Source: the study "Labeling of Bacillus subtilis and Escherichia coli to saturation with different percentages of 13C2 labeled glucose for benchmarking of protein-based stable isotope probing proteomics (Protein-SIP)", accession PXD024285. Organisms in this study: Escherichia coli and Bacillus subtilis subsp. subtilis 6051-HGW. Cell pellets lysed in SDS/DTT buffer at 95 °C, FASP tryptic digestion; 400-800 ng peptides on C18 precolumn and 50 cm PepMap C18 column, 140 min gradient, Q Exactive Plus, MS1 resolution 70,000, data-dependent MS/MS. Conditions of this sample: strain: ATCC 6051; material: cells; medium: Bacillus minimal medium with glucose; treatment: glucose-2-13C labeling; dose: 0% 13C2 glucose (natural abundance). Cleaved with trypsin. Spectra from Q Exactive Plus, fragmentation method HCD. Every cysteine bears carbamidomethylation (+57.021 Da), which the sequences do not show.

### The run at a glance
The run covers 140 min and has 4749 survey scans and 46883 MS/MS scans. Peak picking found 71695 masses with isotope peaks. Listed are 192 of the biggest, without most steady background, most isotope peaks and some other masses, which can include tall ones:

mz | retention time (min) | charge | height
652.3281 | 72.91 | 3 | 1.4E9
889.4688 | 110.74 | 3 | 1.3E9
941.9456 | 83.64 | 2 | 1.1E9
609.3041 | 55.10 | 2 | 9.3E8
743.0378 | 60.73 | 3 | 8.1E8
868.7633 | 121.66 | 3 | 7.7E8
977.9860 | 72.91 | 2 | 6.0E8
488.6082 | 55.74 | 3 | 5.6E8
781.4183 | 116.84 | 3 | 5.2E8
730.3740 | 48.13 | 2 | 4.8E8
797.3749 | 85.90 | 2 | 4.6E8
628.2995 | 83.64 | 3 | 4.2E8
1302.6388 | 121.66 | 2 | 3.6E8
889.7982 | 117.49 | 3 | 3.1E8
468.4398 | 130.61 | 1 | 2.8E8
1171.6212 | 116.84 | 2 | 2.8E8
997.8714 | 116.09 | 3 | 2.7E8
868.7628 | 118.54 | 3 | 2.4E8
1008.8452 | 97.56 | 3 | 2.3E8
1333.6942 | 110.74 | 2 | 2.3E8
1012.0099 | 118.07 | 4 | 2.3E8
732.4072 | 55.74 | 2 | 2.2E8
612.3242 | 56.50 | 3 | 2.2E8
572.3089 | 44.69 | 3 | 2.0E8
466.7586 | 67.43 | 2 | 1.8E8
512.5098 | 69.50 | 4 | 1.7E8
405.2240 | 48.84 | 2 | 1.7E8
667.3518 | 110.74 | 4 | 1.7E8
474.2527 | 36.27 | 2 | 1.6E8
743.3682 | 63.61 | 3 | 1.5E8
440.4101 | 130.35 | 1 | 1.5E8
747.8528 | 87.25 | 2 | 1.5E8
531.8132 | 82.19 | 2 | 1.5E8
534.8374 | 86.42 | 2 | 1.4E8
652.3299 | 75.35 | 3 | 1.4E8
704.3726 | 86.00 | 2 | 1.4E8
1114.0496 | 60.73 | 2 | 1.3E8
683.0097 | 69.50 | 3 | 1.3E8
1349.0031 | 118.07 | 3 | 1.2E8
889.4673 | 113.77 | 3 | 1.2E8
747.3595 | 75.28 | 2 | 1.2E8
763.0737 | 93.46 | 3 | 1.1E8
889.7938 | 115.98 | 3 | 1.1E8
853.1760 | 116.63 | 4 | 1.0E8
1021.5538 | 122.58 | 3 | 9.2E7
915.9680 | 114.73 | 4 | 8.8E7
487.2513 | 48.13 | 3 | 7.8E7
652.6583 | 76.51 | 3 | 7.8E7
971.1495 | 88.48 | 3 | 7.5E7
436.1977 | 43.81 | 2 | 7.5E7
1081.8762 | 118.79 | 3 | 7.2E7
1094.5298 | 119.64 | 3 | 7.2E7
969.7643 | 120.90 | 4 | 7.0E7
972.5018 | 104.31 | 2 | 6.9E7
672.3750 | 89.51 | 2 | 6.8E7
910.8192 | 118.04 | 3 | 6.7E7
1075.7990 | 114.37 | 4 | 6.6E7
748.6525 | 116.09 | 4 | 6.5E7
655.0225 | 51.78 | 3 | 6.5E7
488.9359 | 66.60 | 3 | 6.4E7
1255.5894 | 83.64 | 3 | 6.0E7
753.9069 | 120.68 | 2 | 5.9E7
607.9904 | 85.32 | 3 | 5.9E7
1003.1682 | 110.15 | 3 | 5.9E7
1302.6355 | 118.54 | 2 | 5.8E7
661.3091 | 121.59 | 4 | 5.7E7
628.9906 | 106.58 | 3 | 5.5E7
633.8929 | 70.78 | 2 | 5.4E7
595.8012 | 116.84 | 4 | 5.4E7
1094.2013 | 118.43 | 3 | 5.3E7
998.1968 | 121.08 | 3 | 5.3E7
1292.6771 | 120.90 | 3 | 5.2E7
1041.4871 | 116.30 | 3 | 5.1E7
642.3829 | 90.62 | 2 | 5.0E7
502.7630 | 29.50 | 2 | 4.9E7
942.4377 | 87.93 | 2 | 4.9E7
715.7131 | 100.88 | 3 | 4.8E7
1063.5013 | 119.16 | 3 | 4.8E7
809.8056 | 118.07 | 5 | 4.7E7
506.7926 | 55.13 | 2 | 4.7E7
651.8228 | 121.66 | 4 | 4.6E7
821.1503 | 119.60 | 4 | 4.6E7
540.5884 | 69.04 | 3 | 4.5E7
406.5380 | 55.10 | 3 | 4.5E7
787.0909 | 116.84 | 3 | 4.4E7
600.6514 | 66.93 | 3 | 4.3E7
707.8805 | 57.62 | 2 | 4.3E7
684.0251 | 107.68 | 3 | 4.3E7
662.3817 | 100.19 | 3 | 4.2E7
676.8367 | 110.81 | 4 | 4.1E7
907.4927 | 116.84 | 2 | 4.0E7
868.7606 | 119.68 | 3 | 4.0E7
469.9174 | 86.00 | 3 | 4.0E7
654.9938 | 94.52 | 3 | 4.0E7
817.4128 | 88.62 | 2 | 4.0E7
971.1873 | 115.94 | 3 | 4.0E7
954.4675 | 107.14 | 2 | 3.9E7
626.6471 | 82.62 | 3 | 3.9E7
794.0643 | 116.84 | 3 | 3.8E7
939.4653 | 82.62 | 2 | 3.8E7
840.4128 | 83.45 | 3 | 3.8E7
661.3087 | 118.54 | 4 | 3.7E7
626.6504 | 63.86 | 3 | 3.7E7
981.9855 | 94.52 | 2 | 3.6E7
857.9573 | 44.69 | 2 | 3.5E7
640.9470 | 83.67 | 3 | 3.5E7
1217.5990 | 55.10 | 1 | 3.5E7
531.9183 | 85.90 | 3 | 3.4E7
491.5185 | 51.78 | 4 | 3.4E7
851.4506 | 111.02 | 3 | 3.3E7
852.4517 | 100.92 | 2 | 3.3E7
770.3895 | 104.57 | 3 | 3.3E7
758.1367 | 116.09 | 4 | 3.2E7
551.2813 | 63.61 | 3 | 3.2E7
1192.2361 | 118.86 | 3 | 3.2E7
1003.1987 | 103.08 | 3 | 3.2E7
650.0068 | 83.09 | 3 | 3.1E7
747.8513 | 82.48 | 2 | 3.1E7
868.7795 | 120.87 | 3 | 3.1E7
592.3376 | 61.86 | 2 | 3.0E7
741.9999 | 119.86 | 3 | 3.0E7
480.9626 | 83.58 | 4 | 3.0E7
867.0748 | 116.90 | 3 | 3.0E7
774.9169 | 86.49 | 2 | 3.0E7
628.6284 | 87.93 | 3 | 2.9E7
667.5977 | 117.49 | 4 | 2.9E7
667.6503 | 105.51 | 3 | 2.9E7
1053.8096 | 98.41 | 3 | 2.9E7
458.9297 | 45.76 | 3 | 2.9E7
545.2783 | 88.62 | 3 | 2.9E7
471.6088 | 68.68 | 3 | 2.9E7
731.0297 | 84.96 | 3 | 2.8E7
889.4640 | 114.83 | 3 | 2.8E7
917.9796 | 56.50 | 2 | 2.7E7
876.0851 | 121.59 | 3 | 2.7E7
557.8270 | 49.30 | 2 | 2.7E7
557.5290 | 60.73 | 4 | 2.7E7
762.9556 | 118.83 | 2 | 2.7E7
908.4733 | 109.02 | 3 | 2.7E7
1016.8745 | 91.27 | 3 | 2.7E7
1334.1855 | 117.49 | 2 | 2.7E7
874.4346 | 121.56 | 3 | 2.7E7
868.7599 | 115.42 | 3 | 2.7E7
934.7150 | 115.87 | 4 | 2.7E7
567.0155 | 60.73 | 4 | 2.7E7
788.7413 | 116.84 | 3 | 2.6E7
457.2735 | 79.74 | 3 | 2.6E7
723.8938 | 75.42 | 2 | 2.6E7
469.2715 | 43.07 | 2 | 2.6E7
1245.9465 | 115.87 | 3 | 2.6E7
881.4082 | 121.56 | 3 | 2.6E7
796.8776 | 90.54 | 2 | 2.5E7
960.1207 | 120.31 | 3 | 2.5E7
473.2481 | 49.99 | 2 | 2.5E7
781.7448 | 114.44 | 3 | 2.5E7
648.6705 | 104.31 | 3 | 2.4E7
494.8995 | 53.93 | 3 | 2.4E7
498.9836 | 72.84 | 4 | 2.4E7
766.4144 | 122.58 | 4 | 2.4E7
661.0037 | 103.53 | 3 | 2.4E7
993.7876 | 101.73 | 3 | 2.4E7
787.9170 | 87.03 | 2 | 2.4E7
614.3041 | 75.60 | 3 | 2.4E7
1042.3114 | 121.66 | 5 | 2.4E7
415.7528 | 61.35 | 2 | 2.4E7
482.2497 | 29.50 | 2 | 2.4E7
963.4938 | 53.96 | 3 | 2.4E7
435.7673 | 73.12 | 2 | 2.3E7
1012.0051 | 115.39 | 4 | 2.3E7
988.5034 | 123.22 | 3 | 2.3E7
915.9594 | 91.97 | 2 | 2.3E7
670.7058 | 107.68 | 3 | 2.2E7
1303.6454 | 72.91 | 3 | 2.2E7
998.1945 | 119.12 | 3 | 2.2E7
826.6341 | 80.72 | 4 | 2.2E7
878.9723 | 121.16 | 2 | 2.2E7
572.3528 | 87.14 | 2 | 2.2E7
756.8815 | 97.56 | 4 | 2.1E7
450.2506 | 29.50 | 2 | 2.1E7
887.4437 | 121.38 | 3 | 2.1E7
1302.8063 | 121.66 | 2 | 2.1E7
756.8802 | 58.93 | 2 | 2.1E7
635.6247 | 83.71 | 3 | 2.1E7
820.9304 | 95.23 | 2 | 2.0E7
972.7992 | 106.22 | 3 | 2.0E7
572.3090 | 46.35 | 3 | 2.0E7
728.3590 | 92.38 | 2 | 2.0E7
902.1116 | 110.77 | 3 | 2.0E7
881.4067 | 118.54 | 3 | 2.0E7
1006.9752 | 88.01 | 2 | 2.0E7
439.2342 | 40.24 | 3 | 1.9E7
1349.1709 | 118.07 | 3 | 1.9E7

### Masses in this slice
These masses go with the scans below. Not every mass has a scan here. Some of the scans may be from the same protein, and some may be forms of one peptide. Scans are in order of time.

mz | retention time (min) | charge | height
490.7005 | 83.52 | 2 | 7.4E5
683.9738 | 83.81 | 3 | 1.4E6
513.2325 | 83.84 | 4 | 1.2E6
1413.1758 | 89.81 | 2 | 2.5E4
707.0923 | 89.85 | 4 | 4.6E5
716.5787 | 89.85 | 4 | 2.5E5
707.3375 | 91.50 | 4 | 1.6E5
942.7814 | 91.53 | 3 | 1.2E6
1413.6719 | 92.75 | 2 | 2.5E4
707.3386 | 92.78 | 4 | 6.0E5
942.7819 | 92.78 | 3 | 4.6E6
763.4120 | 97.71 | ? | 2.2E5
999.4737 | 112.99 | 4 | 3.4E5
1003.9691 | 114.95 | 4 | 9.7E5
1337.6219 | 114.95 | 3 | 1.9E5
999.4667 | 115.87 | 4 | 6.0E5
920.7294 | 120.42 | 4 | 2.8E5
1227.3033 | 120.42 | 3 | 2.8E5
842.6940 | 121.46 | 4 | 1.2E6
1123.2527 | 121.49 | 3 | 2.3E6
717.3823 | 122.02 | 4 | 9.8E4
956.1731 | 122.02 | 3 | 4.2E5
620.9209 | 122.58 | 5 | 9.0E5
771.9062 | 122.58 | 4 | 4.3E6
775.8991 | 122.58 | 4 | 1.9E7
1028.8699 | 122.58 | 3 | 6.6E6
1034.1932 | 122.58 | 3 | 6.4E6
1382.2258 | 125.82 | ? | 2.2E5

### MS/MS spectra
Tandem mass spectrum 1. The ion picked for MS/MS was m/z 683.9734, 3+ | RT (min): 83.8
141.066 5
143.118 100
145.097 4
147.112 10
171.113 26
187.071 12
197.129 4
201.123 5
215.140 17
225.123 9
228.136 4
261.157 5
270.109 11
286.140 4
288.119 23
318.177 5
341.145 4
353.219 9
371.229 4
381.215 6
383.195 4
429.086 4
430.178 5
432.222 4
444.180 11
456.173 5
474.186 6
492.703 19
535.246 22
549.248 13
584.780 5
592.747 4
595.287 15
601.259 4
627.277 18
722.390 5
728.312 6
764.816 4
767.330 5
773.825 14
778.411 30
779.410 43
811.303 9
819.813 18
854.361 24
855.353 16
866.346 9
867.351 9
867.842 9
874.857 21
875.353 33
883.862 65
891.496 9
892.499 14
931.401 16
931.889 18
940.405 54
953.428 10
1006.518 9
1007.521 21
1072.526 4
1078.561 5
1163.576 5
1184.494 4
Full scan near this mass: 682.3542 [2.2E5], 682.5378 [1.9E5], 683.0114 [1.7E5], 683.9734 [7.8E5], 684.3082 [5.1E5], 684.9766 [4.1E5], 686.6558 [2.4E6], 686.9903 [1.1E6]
Proposed sequence: GILGYSEEPLVSGDYNGNK plus a calcium ion in place of two protons (+37.947 Da), site not determined
Probability: 0.90
Fragment ions:
143.118,a2
147.112,y1
171.113,b2
261.157,y2
318.177,y3
432.222,y4
595.287,y5
627.277,y17+++
764.816,y14-H2O++
767.330,y7
773.825,y14++
854.361,y8
855.353,y15++
874.857,y16-H2O++
875.353,y16-NH3++
883.862,y16++
931.401,y17-H2O++
931.889,y17-NH3++
940.405,y17++
953.428,y9
1163.576,y11

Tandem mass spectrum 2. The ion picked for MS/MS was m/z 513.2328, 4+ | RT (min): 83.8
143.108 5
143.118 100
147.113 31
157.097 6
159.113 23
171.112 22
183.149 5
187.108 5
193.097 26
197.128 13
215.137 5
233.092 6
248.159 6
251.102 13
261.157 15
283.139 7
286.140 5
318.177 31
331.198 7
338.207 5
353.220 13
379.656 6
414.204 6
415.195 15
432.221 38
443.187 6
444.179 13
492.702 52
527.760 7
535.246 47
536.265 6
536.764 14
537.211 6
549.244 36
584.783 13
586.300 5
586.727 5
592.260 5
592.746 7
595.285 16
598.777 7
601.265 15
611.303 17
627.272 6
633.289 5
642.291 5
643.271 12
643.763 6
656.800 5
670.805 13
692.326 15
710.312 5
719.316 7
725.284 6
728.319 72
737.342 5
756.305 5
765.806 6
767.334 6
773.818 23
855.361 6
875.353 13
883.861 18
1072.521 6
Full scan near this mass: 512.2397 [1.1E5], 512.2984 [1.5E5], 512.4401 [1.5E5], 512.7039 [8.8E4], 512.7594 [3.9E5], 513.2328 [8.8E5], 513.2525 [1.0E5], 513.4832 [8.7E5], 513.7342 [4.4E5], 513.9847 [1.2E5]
Same neutral mass as scan 1, at another charge and at about the same time. The peaks in common include scan 1's y2, y3, y4, y5, y7, y14++, y15++ and y16++.
Proposed sequence: GILGYSEEPLVSGDYNGNK + a calcium ion in place of two protons (+37.947 Da) (site open)
Probability: 0.90
Fragment ions:
143.118,a2
147.113,y1
171.112,b2
261.157,y2
318.177,y3
415.195,y4-NH3
432.221,y4
595.285,y5
710.312,y6
767.334,y7
773.818,y14++
855.361,y15++
875.353,y16-NH3++
883.861,y16++

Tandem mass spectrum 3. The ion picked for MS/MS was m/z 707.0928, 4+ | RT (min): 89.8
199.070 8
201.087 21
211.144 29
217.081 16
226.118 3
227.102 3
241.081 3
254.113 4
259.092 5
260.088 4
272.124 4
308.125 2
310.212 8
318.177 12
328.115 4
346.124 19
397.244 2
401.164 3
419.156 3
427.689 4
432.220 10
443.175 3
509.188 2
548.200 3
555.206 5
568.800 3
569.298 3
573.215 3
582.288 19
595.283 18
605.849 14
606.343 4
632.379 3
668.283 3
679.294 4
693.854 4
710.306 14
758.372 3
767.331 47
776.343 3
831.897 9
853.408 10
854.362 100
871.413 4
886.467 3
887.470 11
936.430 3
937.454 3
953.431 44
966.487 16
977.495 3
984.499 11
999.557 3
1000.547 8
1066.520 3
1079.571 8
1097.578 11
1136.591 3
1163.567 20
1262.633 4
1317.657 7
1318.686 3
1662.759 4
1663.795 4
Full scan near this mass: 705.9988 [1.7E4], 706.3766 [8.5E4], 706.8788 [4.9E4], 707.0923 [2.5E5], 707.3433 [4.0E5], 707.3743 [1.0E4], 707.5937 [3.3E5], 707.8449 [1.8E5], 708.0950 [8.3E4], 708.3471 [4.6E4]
Against scan 2, this peptide measures about 775.44 Da heavier. Shared peaks include that scan's y3, y4, y5, y6 and y7.
Proposed sequence: EAAEGDLKGILGYSEEPLVSGDYNGNK
Probability: 0.99
Fragment ions:
199.070,internal-SE-H2O
201.087,b2
211.144,internal-PL
217.081,internal-SE
227.102,internal-EP
241.081,internal-EE-H2O
254.113,b3-H2O
259.092,internal-EE
260.088,internal-SGD
272.124,b3
308.125,internal-GYS
310.212,internal-PLV
318.177,y3
328.115,internal-SEE-H2O
346.124,internal-SEE
397.244,internal-PLVS
401.164,b4
427.689,y8++
432.220,y4
443.175,internal-SEEP
509.188,internal-YSEE
555.206,b6-H2O
568.800,b12-H2O++
569.298,b12-H2O++ iso1
573.215,b6
582.288,y11++
595.283,y5
668.283,b7-H2O
693.854,b14-H2O++
710.306,y6
758.372,b15-H2O++
767.331,y7
831.897,b16++
853.408,b9-H2O
854.362,y8
871.413,b9
953.431,y9
966.487,b10-H2O
977.495,b19-H2O++
984.499,b10
1066.520,y10
1079.571,b11-H2O
1097.578,b11
1136.591,b12-H2O
1163.567,y11
1317.657,b13

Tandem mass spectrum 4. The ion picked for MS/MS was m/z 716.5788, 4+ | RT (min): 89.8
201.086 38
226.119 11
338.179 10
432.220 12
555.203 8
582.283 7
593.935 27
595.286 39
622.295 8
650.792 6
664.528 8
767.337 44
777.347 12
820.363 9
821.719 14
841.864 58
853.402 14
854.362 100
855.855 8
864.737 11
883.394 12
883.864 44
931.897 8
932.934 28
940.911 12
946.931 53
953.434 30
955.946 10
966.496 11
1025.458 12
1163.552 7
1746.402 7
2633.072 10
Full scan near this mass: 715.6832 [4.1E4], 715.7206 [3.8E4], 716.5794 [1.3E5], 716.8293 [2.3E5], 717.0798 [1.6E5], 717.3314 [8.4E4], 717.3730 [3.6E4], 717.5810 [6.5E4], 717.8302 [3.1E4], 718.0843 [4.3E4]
Proposed sequence: EAAEGDLKGILGYSEEPLVSGDYNGNK, carrying a calcium ion in place of two protons (+37.947 Da) at an undetermined site
Probability: 0.40
Fragment ions:
201.086,b2
432.220,y4
555.203,b6-H2O
582.283,y11++
595.286,y5
767.337,y7
777.347,b15-H2O++
821.719,y23+++
841.864,b16-H2O++
853.402,b9-H2O
854.362,y8
864.737,y24+++
883.864,y16++
931.897,y17-NH3++
946.931,b18-H2O++
953.434,y9
955.946,b18++
966.496,b10-H2O
1025.458,y19++
1163.552,y11

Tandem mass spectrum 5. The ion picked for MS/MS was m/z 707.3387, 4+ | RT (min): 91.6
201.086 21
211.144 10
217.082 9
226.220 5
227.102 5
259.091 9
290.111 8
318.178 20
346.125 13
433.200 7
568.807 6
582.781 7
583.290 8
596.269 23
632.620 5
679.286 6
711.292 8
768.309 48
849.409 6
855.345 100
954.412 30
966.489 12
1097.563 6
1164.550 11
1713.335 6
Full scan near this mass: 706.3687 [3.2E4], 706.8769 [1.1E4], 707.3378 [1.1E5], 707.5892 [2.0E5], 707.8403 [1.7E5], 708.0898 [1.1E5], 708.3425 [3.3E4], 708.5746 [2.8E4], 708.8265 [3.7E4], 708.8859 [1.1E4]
Against scan 3, the neutral mass is about 0.98 Da heavier. Recurring here: scan 3's b2, b11 and y3. Shifted by that mass: that scan's y4 to 433.200, y5 to 596.269, y6 to 711.292, y7 to 768.309, y8 to 855.345.
Proposed sequence: EAAEGDLKGILGYSEEPLVSGDYN[Deamidated]GNK
Probability: 0.90
Fragment ions:
201.086,b2
211.144,internal-PL
217.082,internal-SE
227.102,internal-EP
259.091,internal-EE
318.178,y3
346.125,internal-SEE
433.200,y4
568.807,b12-H2O++
582.781,y11++
596.269,y5
711.292,y6
768.309,y7
855.345,y8
954.412,y9
966.489,b10-H2O
1097.563,b11
1164.550,y11

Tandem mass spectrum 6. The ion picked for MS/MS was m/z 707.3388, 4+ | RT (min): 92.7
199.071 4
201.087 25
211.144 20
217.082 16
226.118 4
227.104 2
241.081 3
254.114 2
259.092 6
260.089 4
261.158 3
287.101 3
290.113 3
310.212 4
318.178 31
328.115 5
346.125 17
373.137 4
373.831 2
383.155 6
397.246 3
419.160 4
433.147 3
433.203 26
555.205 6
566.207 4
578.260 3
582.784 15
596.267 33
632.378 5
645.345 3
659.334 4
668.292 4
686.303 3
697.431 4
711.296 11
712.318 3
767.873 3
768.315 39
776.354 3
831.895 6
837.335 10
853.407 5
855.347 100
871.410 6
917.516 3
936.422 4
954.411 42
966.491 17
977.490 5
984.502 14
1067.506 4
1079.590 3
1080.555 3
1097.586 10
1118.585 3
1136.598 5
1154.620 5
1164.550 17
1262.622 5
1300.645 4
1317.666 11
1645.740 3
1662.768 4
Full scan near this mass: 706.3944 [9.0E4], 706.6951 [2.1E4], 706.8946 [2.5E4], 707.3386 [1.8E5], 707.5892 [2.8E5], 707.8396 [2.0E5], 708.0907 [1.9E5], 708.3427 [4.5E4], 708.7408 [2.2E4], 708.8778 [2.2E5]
The same precursor as scan 5. Recurring here: that scan's y4, y5, y6, y7, y8, y9, y11 and y11++.
Proposed sequence: EAAEGDLKGILGYSEEPLVSGDYN[Deamidated]GNK
Probability: 0.99
Fragment ions:
199.071,internal-SE-H2O
201.087,b2
211.144,internal-PL
217.082,internal-SE
227.104,internal-EP
241.081,internal-EE-H2O
254.114,b3-H2O
259.092,internal-EE
260.089,internal-SGD
261.158,y2
287.101,internal-N[Deamidated]GN
310.212,internal-PLV
318.178,y3
328.115,internal-SEE-H2O
346.125,internal-SEE
373.137,internal-AEGD
383.155,b4-H2O
397.246,internal-PLVS
433.203,y4
555.205,b6-H2O
582.784,y11++
596.267,y5
659.334,b13++
668.292,b7-H2O
686.303,b7
711.296,y6
768.315,y7
831.895,b16++
837.335,y8-H2O
853.407,b9-H2O
855.347,y8
871.410,b9
936.422,y9-H2O
954.411,y9
966.491,b10-H2O
977.490,b19-H2O++
984.502,b10
1067.506,y10
1079.590,b11-H2O
1080.555,b11-NH3
1097.586,b11
1136.598,b12-H2O
1154.620,b12
1164.550,y11
1300.645,b13-NH3
1317.666,b13
1645.740,b16-NH3
1662.768,b16

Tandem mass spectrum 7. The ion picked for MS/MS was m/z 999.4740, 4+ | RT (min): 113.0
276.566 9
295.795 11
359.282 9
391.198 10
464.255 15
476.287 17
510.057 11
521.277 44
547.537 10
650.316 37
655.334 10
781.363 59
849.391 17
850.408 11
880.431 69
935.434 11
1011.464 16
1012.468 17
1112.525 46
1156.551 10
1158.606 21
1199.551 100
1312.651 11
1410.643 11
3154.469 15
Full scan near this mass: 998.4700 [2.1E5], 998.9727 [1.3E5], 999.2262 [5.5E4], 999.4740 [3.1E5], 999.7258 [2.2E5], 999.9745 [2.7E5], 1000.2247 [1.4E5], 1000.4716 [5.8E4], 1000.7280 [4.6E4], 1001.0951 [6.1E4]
Proposed sequence: GILGYSEEPLVSGDYNGNKNSSTIDALSTMVMEGSMVK as its M+1 isotope
Probability: 0.65
Next best: GILGYSEEPLVSGDYN[Deamidated]GNKNSSTIDALSTMVMEGSMVK, 0.15
Fragment ions (first sequence):
464.255,y4
521.277,y5
650.316,y6
781.363,y7
849.391,b8
880.431,y8
935.434,y18-NH3++
1011.464,y9
1012.468,y9 iso1
1112.525,y10
1158.606,b11
1199.551,y11
1312.651,y12

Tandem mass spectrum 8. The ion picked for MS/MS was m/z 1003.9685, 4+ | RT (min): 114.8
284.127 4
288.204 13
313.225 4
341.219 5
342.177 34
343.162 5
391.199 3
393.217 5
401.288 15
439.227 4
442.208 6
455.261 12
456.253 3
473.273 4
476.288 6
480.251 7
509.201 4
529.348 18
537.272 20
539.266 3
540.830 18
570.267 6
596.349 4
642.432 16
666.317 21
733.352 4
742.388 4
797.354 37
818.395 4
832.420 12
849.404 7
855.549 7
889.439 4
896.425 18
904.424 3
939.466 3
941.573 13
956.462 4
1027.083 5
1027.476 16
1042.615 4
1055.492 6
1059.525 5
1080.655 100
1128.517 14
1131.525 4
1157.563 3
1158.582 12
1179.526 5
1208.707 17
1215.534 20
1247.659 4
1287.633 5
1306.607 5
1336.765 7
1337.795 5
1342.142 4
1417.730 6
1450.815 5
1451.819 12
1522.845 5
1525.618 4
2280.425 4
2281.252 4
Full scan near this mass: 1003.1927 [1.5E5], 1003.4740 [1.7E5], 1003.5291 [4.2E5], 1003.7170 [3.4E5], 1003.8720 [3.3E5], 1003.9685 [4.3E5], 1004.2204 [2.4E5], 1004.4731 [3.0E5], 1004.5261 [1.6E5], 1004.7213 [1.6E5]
Proposed sequence: GILGYSEEPLVSGDYN[Deamidated]GNKNSSTIDALSTMVMEGSM[Oxidation]VK as its M+2 isotope
Probability: 0.65
Next best: GILGYSEEPLVSGDYNGNKN[Deamidated]SSTIDALSTMVMEGSM[Oxidation]VK as its M+2 isotope, 0.15; GILGYSEEPLVSGDYNGN[Deamidated]KNSSTIDALSTMVMEGSM[Oxidation]VK as its M+2 isotope, 0.10
Fragment ions (first sequence):
313.225,a4
341.219,b4
393.217,y3
473.273,y5-CH4SO
480.251,y4
537.272,y5
666.317,y6
797.354,y7
849.404,b8
896.425,y8
1027.476,y9
1059.525,b10
1128.517,y10
1215.534,y11
1306.607,b25++
1342.142,b26++

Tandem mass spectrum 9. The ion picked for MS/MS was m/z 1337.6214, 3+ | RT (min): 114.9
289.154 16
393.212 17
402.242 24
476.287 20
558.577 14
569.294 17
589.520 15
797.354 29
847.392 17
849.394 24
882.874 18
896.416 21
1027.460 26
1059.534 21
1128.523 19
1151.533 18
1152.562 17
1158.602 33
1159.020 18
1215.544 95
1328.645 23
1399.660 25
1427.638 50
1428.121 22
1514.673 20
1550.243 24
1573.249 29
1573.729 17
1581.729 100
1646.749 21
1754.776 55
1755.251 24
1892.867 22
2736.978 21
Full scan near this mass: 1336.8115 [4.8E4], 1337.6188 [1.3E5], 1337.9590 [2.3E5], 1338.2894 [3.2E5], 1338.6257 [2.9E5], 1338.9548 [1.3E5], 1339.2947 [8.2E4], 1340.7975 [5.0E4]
Proposed sequence: GILGYSEEPLVSGDYN[Deamidated]GNKNSSTIDALSTMVMEGSM[Oxidation]VK
Probability: 0.50
Next best: GILGYSEEPLVSGDYNGNKN[Deamidated]SSTIDALSTMVMEGSM[Oxidation]VK, 0.20; GILGYSEEPLVSGDYNGN[Deamidated]KNSSTIDALSTMVMEGSM[Oxidation]VK, 0.20
Fragment ions (first sequence):
393.212,y3
569.294,internal-PLVSGD
797.354,y7
849.394,b8
896.416,y8
1027.460,y9
1059.534,b10
1128.523,y10
1158.602,b11
1215.544,y11
1328.645,y12
1399.660,y13
1514.673,y14
1573.249,y30-NH3++
1581.729,y30++

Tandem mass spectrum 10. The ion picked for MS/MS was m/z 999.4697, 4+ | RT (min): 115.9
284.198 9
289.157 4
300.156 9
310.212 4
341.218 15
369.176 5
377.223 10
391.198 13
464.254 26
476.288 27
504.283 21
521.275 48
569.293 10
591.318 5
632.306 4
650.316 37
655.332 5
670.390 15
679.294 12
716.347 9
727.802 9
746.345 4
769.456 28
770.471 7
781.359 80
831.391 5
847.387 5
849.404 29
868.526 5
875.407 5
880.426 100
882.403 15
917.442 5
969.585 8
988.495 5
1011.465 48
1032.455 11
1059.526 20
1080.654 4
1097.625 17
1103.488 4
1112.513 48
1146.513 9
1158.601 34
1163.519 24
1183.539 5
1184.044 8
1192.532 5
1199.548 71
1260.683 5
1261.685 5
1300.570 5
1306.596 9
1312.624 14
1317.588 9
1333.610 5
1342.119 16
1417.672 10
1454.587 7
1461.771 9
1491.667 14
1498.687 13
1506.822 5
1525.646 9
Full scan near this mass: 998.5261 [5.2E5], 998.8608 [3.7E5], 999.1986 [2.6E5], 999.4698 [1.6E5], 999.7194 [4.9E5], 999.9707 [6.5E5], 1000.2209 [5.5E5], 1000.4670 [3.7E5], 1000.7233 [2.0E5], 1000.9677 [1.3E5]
Proposed sequence: GILGYSEEPLVSGDYN[Deamidated]GNKNSSTIDALSTMVMEGSMVK
Probability: 0.55
Next best: GILGYSEEPLVSGDYNGNKN[Deamidated]SSTIDALSTMVMEGSMVK, 0.10; GILGYSEEPLVSGDYNGN[Deamidated]KNSSTIDALSTMVMEGSMVK, 0.10
Fragment ions (first sequence):
284.198,b3
300.156,internal-IDA
310.212,internal-PLV
341.218,b4
377.223,y3
464.254,y4
476.288,a5
504.283,b5
521.275,y5
569.293,internal-PLVSGD
591.318,b6
632.306,y6-H2O
650.316,y6
781.359,y7
831.391,b8-H2O
849.404,b8
880.426,y8
1011.465,y9
1059.526,b10
1112.513,y10
1158.601,b11
1183.539,b23-H2O++
1184.044,b23-NH3++
1192.532,b23++
1199.548,y11
1306.596,b25++
1312.624,y12
1333.610,b26-NH3++
1342.119,b26++
1417.672,b14
1498.687,y14

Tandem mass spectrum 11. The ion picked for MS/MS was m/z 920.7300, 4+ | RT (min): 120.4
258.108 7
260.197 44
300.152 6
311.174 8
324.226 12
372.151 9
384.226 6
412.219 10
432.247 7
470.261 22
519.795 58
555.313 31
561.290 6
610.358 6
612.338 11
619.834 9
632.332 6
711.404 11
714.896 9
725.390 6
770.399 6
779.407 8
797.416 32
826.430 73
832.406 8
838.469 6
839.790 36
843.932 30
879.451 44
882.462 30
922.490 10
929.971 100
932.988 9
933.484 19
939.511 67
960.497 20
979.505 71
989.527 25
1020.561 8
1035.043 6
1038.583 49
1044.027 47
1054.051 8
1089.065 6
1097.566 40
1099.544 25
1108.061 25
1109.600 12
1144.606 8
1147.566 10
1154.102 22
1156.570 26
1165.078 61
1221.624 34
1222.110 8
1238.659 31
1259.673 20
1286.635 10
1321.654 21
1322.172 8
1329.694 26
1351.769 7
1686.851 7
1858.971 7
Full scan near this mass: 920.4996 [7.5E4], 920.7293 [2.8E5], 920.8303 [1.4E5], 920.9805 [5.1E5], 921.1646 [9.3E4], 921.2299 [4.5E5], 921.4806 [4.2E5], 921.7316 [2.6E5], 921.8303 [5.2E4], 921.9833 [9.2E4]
Proposed sequence: TPNVSLVDLVAELNQEVTAEEVNAALKEAAEGDLK
Probability: 0.98
Fragment ions:
258.108,internal-QE
260.197,y2
311.174,internal-PNV
372.151,internal-NQE
384.226,a4
412.219,b4
432.247,y4
561.290,y5
610.358,internal-PNVSLV
612.338,b6
632.332,y6
711.404,b7
714.896,y14++
770.399,y15-H2O++
779.407,y15++
826.430,b8
832.406,y8
843.932,y16++
879.451,y17++
922.490,b9-NH3
929.971,y18++
939.511,b9
960.497,y9
979.505,y19++
1020.561,b10-H2O
1038.583,b10
1044.027,y20++
1099.544,y21-NH3++
1108.061,y21++
1144.606,y11
1156.570,y22-NH3++
1165.078,y22++
1221.624,y23++
1238.659,b12
1321.654,y25++
1329.694,y13
1686.851,y16

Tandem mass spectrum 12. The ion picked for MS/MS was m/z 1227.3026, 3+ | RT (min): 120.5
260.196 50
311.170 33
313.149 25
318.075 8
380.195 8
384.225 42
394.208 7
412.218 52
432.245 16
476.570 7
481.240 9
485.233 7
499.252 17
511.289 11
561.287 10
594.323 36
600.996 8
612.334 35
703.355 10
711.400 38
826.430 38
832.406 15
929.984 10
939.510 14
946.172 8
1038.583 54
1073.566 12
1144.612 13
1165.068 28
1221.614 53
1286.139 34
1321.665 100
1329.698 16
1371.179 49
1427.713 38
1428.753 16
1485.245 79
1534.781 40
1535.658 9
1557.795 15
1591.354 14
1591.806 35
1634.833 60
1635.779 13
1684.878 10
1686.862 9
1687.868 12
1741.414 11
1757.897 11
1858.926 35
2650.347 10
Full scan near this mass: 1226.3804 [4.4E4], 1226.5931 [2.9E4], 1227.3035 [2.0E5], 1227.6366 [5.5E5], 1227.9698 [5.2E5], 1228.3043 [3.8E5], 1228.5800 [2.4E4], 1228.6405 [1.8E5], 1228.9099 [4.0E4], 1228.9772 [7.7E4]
Same neutral mass as scan 11, in a different charge state and at about the same time. Shared peaks include scan 11's y8, y11, y13, y16, y18++, y22++, y23++ and y25++.
Proposed sequence: TPNVSLVDLVAELNQEVTAEEVNAALKEAAEGDLK
Probability: 0.99
Fragment ions:
260.196,y2
311.170,internal-PNV
313.149,b3
384.225,a4
394.208,b4-H2O
412.218,b4
432.245,y4
481.240,b5-H2O
485.233,internal-ELNQ
499.252,b5
511.289,internal-PNVSL
561.287,y5
594.323,b6-H2O
612.334,b6
703.355,y7
711.400,b7
826.430,b8
832.406,y8
929.984,y18++
939.510,b9
1038.583,b10
1073.566,y10
1144.612,y11
1165.068,y22++
1221.614,y23++
1286.139,y24++
1321.665,y25++
1329.698,y13
1371.179,y26++
1427.713,y27++
1428.753,y14
1485.245,y28++
1534.781,y29++
1557.795,y15
1591.354,y30++
1634.833,y31++
1686.862,y16
1687.868,y16 iso1
1741.414,y33++
1757.897,y17
1858.926,y18

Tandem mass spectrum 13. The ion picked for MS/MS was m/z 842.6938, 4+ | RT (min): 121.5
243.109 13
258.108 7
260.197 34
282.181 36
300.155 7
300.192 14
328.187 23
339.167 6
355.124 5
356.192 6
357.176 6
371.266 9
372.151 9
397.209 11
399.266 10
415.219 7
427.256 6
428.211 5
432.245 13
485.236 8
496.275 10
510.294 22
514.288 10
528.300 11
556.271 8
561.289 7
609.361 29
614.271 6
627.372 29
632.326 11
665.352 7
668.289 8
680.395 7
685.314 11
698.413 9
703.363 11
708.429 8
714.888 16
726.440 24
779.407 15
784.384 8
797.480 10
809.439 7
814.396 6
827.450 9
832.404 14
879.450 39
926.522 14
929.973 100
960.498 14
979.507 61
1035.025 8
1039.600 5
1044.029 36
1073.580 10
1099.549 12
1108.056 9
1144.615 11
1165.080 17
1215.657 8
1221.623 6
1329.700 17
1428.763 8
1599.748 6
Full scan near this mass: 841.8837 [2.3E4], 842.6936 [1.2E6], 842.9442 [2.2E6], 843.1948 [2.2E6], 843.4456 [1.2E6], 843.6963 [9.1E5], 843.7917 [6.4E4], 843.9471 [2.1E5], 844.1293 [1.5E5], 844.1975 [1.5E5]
Compared with scan 12, the neutral mass is about 312.14 Da lighter. Shared peaks include scan 12's y8, y10, y11, y13, y14, y18++, y22++ and y23++. Moved by the same mass: that scan's b6 to 300.192 (b3 here), b8 to 514.288 (b5 here), b9 to 627.372 (b6 here), b10 to 726.440 (b7 here).
Proposed sequence: VSLVDLVAELNQEVTAEEVNAALKEAAEGDLK
Probability: 0.99
Fragment ions:
243.109,internal-NQ
258.108,internal-QE
260.197,y2
282.181,b3-H2O
300.155,internal-VAE
300.192,b3
328.187,internal-LVD
339.167,internal-ELN-H2O
356.192,internal-LNQ
357.176,internal-ELN
372.151,internal-NQE
415.219,y4-NH3
427.256,internal-VDLV
428.211,internal-AELN
432.245,y4
485.236,internal-ELNQ
496.275,b5-H2O
514.288,b5
561.289,y5
609.361,b6-H2O
627.372,b6
632.326,y6
665.352,y13++
703.363,y7
708.429,b7-H2O
714.888,y14++
726.440,b7
779.407,y15++
797.480,b8
814.396,y8-H2O
832.404,y8
879.450,y17++
926.522,b9
929.973,y18++
960.498,y9
979.507,y19++
1035.025,y20-H2O++
1039.600,b10
1044.029,y20++
1073.580,y10
1099.549,y21-NH3++
1108.056,y21++
1144.615,y11
1165.080,y22++
1215.657,y12
1221.623,y23++
1329.700,y13
1428.763,y14

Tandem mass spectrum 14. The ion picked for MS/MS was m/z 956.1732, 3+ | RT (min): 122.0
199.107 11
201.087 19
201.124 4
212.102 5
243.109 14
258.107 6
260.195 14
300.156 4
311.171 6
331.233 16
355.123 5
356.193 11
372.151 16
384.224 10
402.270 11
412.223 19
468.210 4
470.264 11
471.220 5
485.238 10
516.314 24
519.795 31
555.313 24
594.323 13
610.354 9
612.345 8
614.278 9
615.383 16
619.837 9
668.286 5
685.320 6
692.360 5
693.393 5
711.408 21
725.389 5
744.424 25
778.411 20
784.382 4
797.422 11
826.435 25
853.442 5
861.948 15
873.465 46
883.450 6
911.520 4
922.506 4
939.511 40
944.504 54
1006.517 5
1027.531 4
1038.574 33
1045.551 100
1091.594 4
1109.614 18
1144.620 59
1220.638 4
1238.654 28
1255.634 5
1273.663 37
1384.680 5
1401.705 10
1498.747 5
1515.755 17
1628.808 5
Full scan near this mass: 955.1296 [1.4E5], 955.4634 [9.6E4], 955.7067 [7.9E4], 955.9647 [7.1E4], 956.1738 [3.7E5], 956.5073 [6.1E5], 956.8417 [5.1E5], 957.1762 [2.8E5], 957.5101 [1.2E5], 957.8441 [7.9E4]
Against scan 12, the neutral mass is about 813.39 Da lighter. The peaks in common include that scan's b4, b7, b8, b9, b10 and y2. Shifted by that mass: that scan's y13 to 516.314 (y5 here), y16 to 873.465 (y8 here), y17 to 944.504 (y9 here), y18 to 1045.551 (y10 here).
Proposed sequence: TPNVSLVDLVAELNQEVTAEEVNAALK
Probability: 0.98
Fragment ions:
199.107,b2
201.087,internal-AE
201.124,internal-SL
212.102,internal-PN
243.109,internal-NQ
258.107,internal-QE
260.195,y2
300.156,internal-VAE
311.171,internal-PNV
331.233,y3
356.193,internal-LNQ
372.151,internal-NQE
384.224,a4
402.270,y4
412.223,b4
471.220,internal-NQEV
485.238,internal-ELNQ
516.314,y5
594.323,b6-H2O
610.354,internal-PNVSLV
615.383,y6
692.360,y13-H2O++
693.393,b7-H2O
711.408,b7
744.424,y7
826.435,b8
873.465,y8
911.520,a9
939.511,b9
944.504,y9
1027.531,y10-H2O
1038.574,b10
1045.551,y10
1091.594,b11-H2O
1109.614,b11
1144.620,y11
1220.638,b12-H2O
1238.654,b12
1255.634,y12-H2O
1273.663,y12
1384.680,y13-NH3
1401.705,y13
1498.747,y14-NH3
1515.755,y14

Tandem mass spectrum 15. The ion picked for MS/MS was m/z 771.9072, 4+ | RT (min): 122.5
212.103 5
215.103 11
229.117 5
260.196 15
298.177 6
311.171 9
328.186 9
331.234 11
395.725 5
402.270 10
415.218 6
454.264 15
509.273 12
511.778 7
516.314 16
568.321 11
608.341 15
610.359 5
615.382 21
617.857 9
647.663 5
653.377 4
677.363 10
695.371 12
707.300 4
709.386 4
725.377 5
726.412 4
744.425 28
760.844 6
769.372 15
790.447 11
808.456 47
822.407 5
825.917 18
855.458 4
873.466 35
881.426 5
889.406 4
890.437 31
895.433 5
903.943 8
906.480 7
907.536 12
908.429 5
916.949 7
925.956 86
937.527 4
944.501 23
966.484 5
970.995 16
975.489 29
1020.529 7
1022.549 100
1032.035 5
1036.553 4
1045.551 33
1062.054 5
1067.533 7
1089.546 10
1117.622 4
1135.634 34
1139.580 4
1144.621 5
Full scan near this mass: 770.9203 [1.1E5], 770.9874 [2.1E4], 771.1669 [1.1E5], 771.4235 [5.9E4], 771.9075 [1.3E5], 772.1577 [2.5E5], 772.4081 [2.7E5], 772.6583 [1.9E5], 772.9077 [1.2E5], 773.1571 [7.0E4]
Against scan 14, the neutral mass is about 218.10 Da heavier. Shared peaks include that scan's y4, y5, y6, y7, y8, y9, y10 and y11.
Proposed sequence: VPTPNVSLVDLVAELNQEVTAEEVNAALK with a sodium ion in place of a proton (+21.982 Da); the site is not settled
Probability: 0.90
Fragment ions:
212.103,internal-PN
215.103,internal-VD
229.117,internal-DL
260.196,y2
298.177,b3
311.171,internal-PNV
328.186,internal-LVD
331.234,y3
402.270,y4
415.218,internal-SLVD
509.273,b5
516.314,y5
608.341,b6
610.359,internal-PNVSLV
615.382,y6
677.363,b7-H2O
695.371,b7
726.412,y7-H2O
744.425,y7
769.372,y14++
790.447,b8-H2O
808.456,b8
825.917,y15++
855.458,y8-H2O
873.466,y8
881.426,y16-H2O++
890.437,y16++
916.949,y17-H2O++
925.956,y17++
944.501,y9
966.484,y18-H2O++
975.489,y18++
1022.549,b10
1032.035,y19++
1045.551,y10
1089.546,y20++
1117.622,b11-H2O
1135.634,b11
1144.621,y11

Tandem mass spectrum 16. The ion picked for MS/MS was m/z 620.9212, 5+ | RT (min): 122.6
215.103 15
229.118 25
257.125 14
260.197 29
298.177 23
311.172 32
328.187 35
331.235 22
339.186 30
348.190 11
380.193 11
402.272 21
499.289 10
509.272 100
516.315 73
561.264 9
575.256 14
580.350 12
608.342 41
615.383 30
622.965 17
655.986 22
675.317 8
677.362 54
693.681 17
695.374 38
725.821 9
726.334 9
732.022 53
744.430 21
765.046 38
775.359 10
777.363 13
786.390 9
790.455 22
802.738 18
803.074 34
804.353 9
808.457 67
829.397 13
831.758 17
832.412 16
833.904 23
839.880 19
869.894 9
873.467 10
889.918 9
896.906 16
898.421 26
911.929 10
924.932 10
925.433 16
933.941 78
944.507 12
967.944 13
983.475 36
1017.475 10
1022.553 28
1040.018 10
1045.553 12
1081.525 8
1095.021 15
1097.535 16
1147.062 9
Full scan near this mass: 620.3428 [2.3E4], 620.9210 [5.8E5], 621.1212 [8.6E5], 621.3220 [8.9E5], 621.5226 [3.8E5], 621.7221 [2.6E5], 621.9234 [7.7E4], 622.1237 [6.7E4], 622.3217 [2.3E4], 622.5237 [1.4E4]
Relative to scan 15, this peptide measures about 15.97 Da heavier. Recurring here: scan 15's y3, y4, y5, y6, y7, y8, y9 and y10. Moved by the same mass, divided by the ion's charge: scan 15's y14++ to 777.363, y15++ to 833.904, y16++ to 898.421, y17++ to 933.941, y18++ to 983.475.
Proposed sequence: VPTPNVSLVDLVAELNQEVTAEEVNAALK with a potassium ion in place of a proton (+37.956 Da); the site is not settled
Probability: 0.90
Fragment ions:
215.103,internal-VD
229.118,internal-DL
257.125,internal-NAA
260.197,y2
298.177,b3
311.172,internal-PNV
328.187,internal-LVD
331.235,y3
402.272,y4
499.289,y5-NH3
509.272,b5
516.315,y5
580.350,a6
608.342,b6
615.383,y6
677.362,b7-H2O
695.374,b7
744.430,y7
777.363,y14++
808.457,b8
833.904,y15++
873.467,y8
889.918,y16-NH3++
898.421,y16++
925.433,y17-NH3++
933.941,y17++
944.507,y9
983.475,y18++
1022.553,b10
1040.018,y19++
1045.553,y10
1097.535,y20++
1147.062,y21++

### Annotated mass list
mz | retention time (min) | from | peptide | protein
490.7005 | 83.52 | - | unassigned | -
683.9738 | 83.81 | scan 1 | GILGYSEEPLVSGDYNGNK plus a calcium ion in place of two protons (+37.947 Da), site not determined | gapA
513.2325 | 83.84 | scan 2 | GILGYSEEPLVSGDYNGNK with a calcium ion in place of two protons (+37.947 Da); the site is not settled | gapA
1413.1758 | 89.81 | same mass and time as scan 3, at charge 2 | EAAEGDLKGILGYSEEPLVSGDYNGNK | gapA
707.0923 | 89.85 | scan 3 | EAAEGDLKGILGYSEEPLVSGDYNGNK | gapA
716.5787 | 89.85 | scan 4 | EAAEGDLKGILGYSEEPLVSGDYNGNK + a calcium ion in place of two protons (+37.947 Da) (site open) (only a guess) | gapA, if the peptide is right
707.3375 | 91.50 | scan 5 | EAAEGDLKGILGYSEEPLVSGDYN[Deamidated]GNK | gapA
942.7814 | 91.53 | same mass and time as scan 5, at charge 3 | EAAEGDLKGILGYSEEPLVSGDYN[Deamidated]GNK | gapA
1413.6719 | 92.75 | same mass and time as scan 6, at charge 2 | EAAEGDLKGILGYSEEPLVSGDYN[Deamidated]GNK | gapA
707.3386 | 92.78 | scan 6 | EAAEGDLKGILGYSEEPLVSGDYN[Deamidated]GNK | gapA
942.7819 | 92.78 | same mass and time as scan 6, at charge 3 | EAAEGDLKGILGYSEEPLVSGDYN[Deamidated]GNK | gapA
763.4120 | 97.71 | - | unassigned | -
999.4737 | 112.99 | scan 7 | GILGYSEEPLVSGDYNGNKNSSTIDALSTMVMEGSMVK as its M+1 isotope (uncertain) | gapA
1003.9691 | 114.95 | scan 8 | GILGYSEEPLVSGDYN[Deamidated]GNKNSSTIDALSTMVMEGSM[Oxidation]VK as its M+2 isotope (uncertain) | gapA
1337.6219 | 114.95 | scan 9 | GILGYSEEPLVSGDYN[Deamidated]GNKNSSTIDALSTMVMEGSM[Oxidation]VK (uncertain) | gapA
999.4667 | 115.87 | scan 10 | GILGYSEEPLVSGDYN[Deamidated]GNKNSSTIDALSTMVMEGSMVK (uncertain) | gapA, if the peptide is right
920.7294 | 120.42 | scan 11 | TPNVSLVDLVAELNQEVTAEEVNAALKEAAEGDLK | gapA
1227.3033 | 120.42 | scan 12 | TPNVSLVDLVAELNQEVTAEEVNAALKEAAEGDLK | gapA
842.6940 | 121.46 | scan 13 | VSLVDLVAELNQEVTAEEVNAALKEAAEGDLK | gapA
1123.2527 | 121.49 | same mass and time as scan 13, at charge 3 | VSLVDLVAELNQEVTAEEVNAALKEAAEGDLK | gapA
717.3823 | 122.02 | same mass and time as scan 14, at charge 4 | TPNVSLVDLVAELNQEVTAEEVNAALK | gapA
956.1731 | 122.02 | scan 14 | TPNVSLVDLVAELNQEVTAEEVNAALK | gapA
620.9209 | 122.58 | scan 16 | VPTPNVSLVDLVAELNQEVTAEEVNAALK, carrying a potassium ion in place of a proton (+37.956 Da) at an undetermined site | gapA
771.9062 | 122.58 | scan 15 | VPTPNVSLVDLVAELNQEVTAEEVNAALK plus a sodium ion in place of a proton (+21.982 Da), site not determined | gapA
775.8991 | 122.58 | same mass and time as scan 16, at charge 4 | VPTPNVSLVDLVAELNQEVTAEEVNAALK plus a potassium ion in place of a proton (+37.956 Da), site not determined | gapA
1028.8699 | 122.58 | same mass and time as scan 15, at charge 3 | VPTPNVSLVDLVAELNQEVTAEEVNAALK plus a sodium ion in place of a proton (+21.982 Da), site not determined | gapA
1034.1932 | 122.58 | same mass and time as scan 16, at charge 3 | VPTPNVSLVDLVAELNQEVTAEEVNAALK, carrying a potassium ion in place of a proton (+37.956 Da) at an undetermined site | gapA
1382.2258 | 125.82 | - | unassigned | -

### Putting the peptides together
- Scans 1, 2, 3, 5, 6, 7, 8, 9, 11, 12, 13, 14, 15 and 16: 7 peptides of Glyceraldehyde-3-phosphate dehydrogenase 1 (gapA, P09124). These scans cover residues 234-308 of its 335 residues. Scans 4 and 10 may belong here too.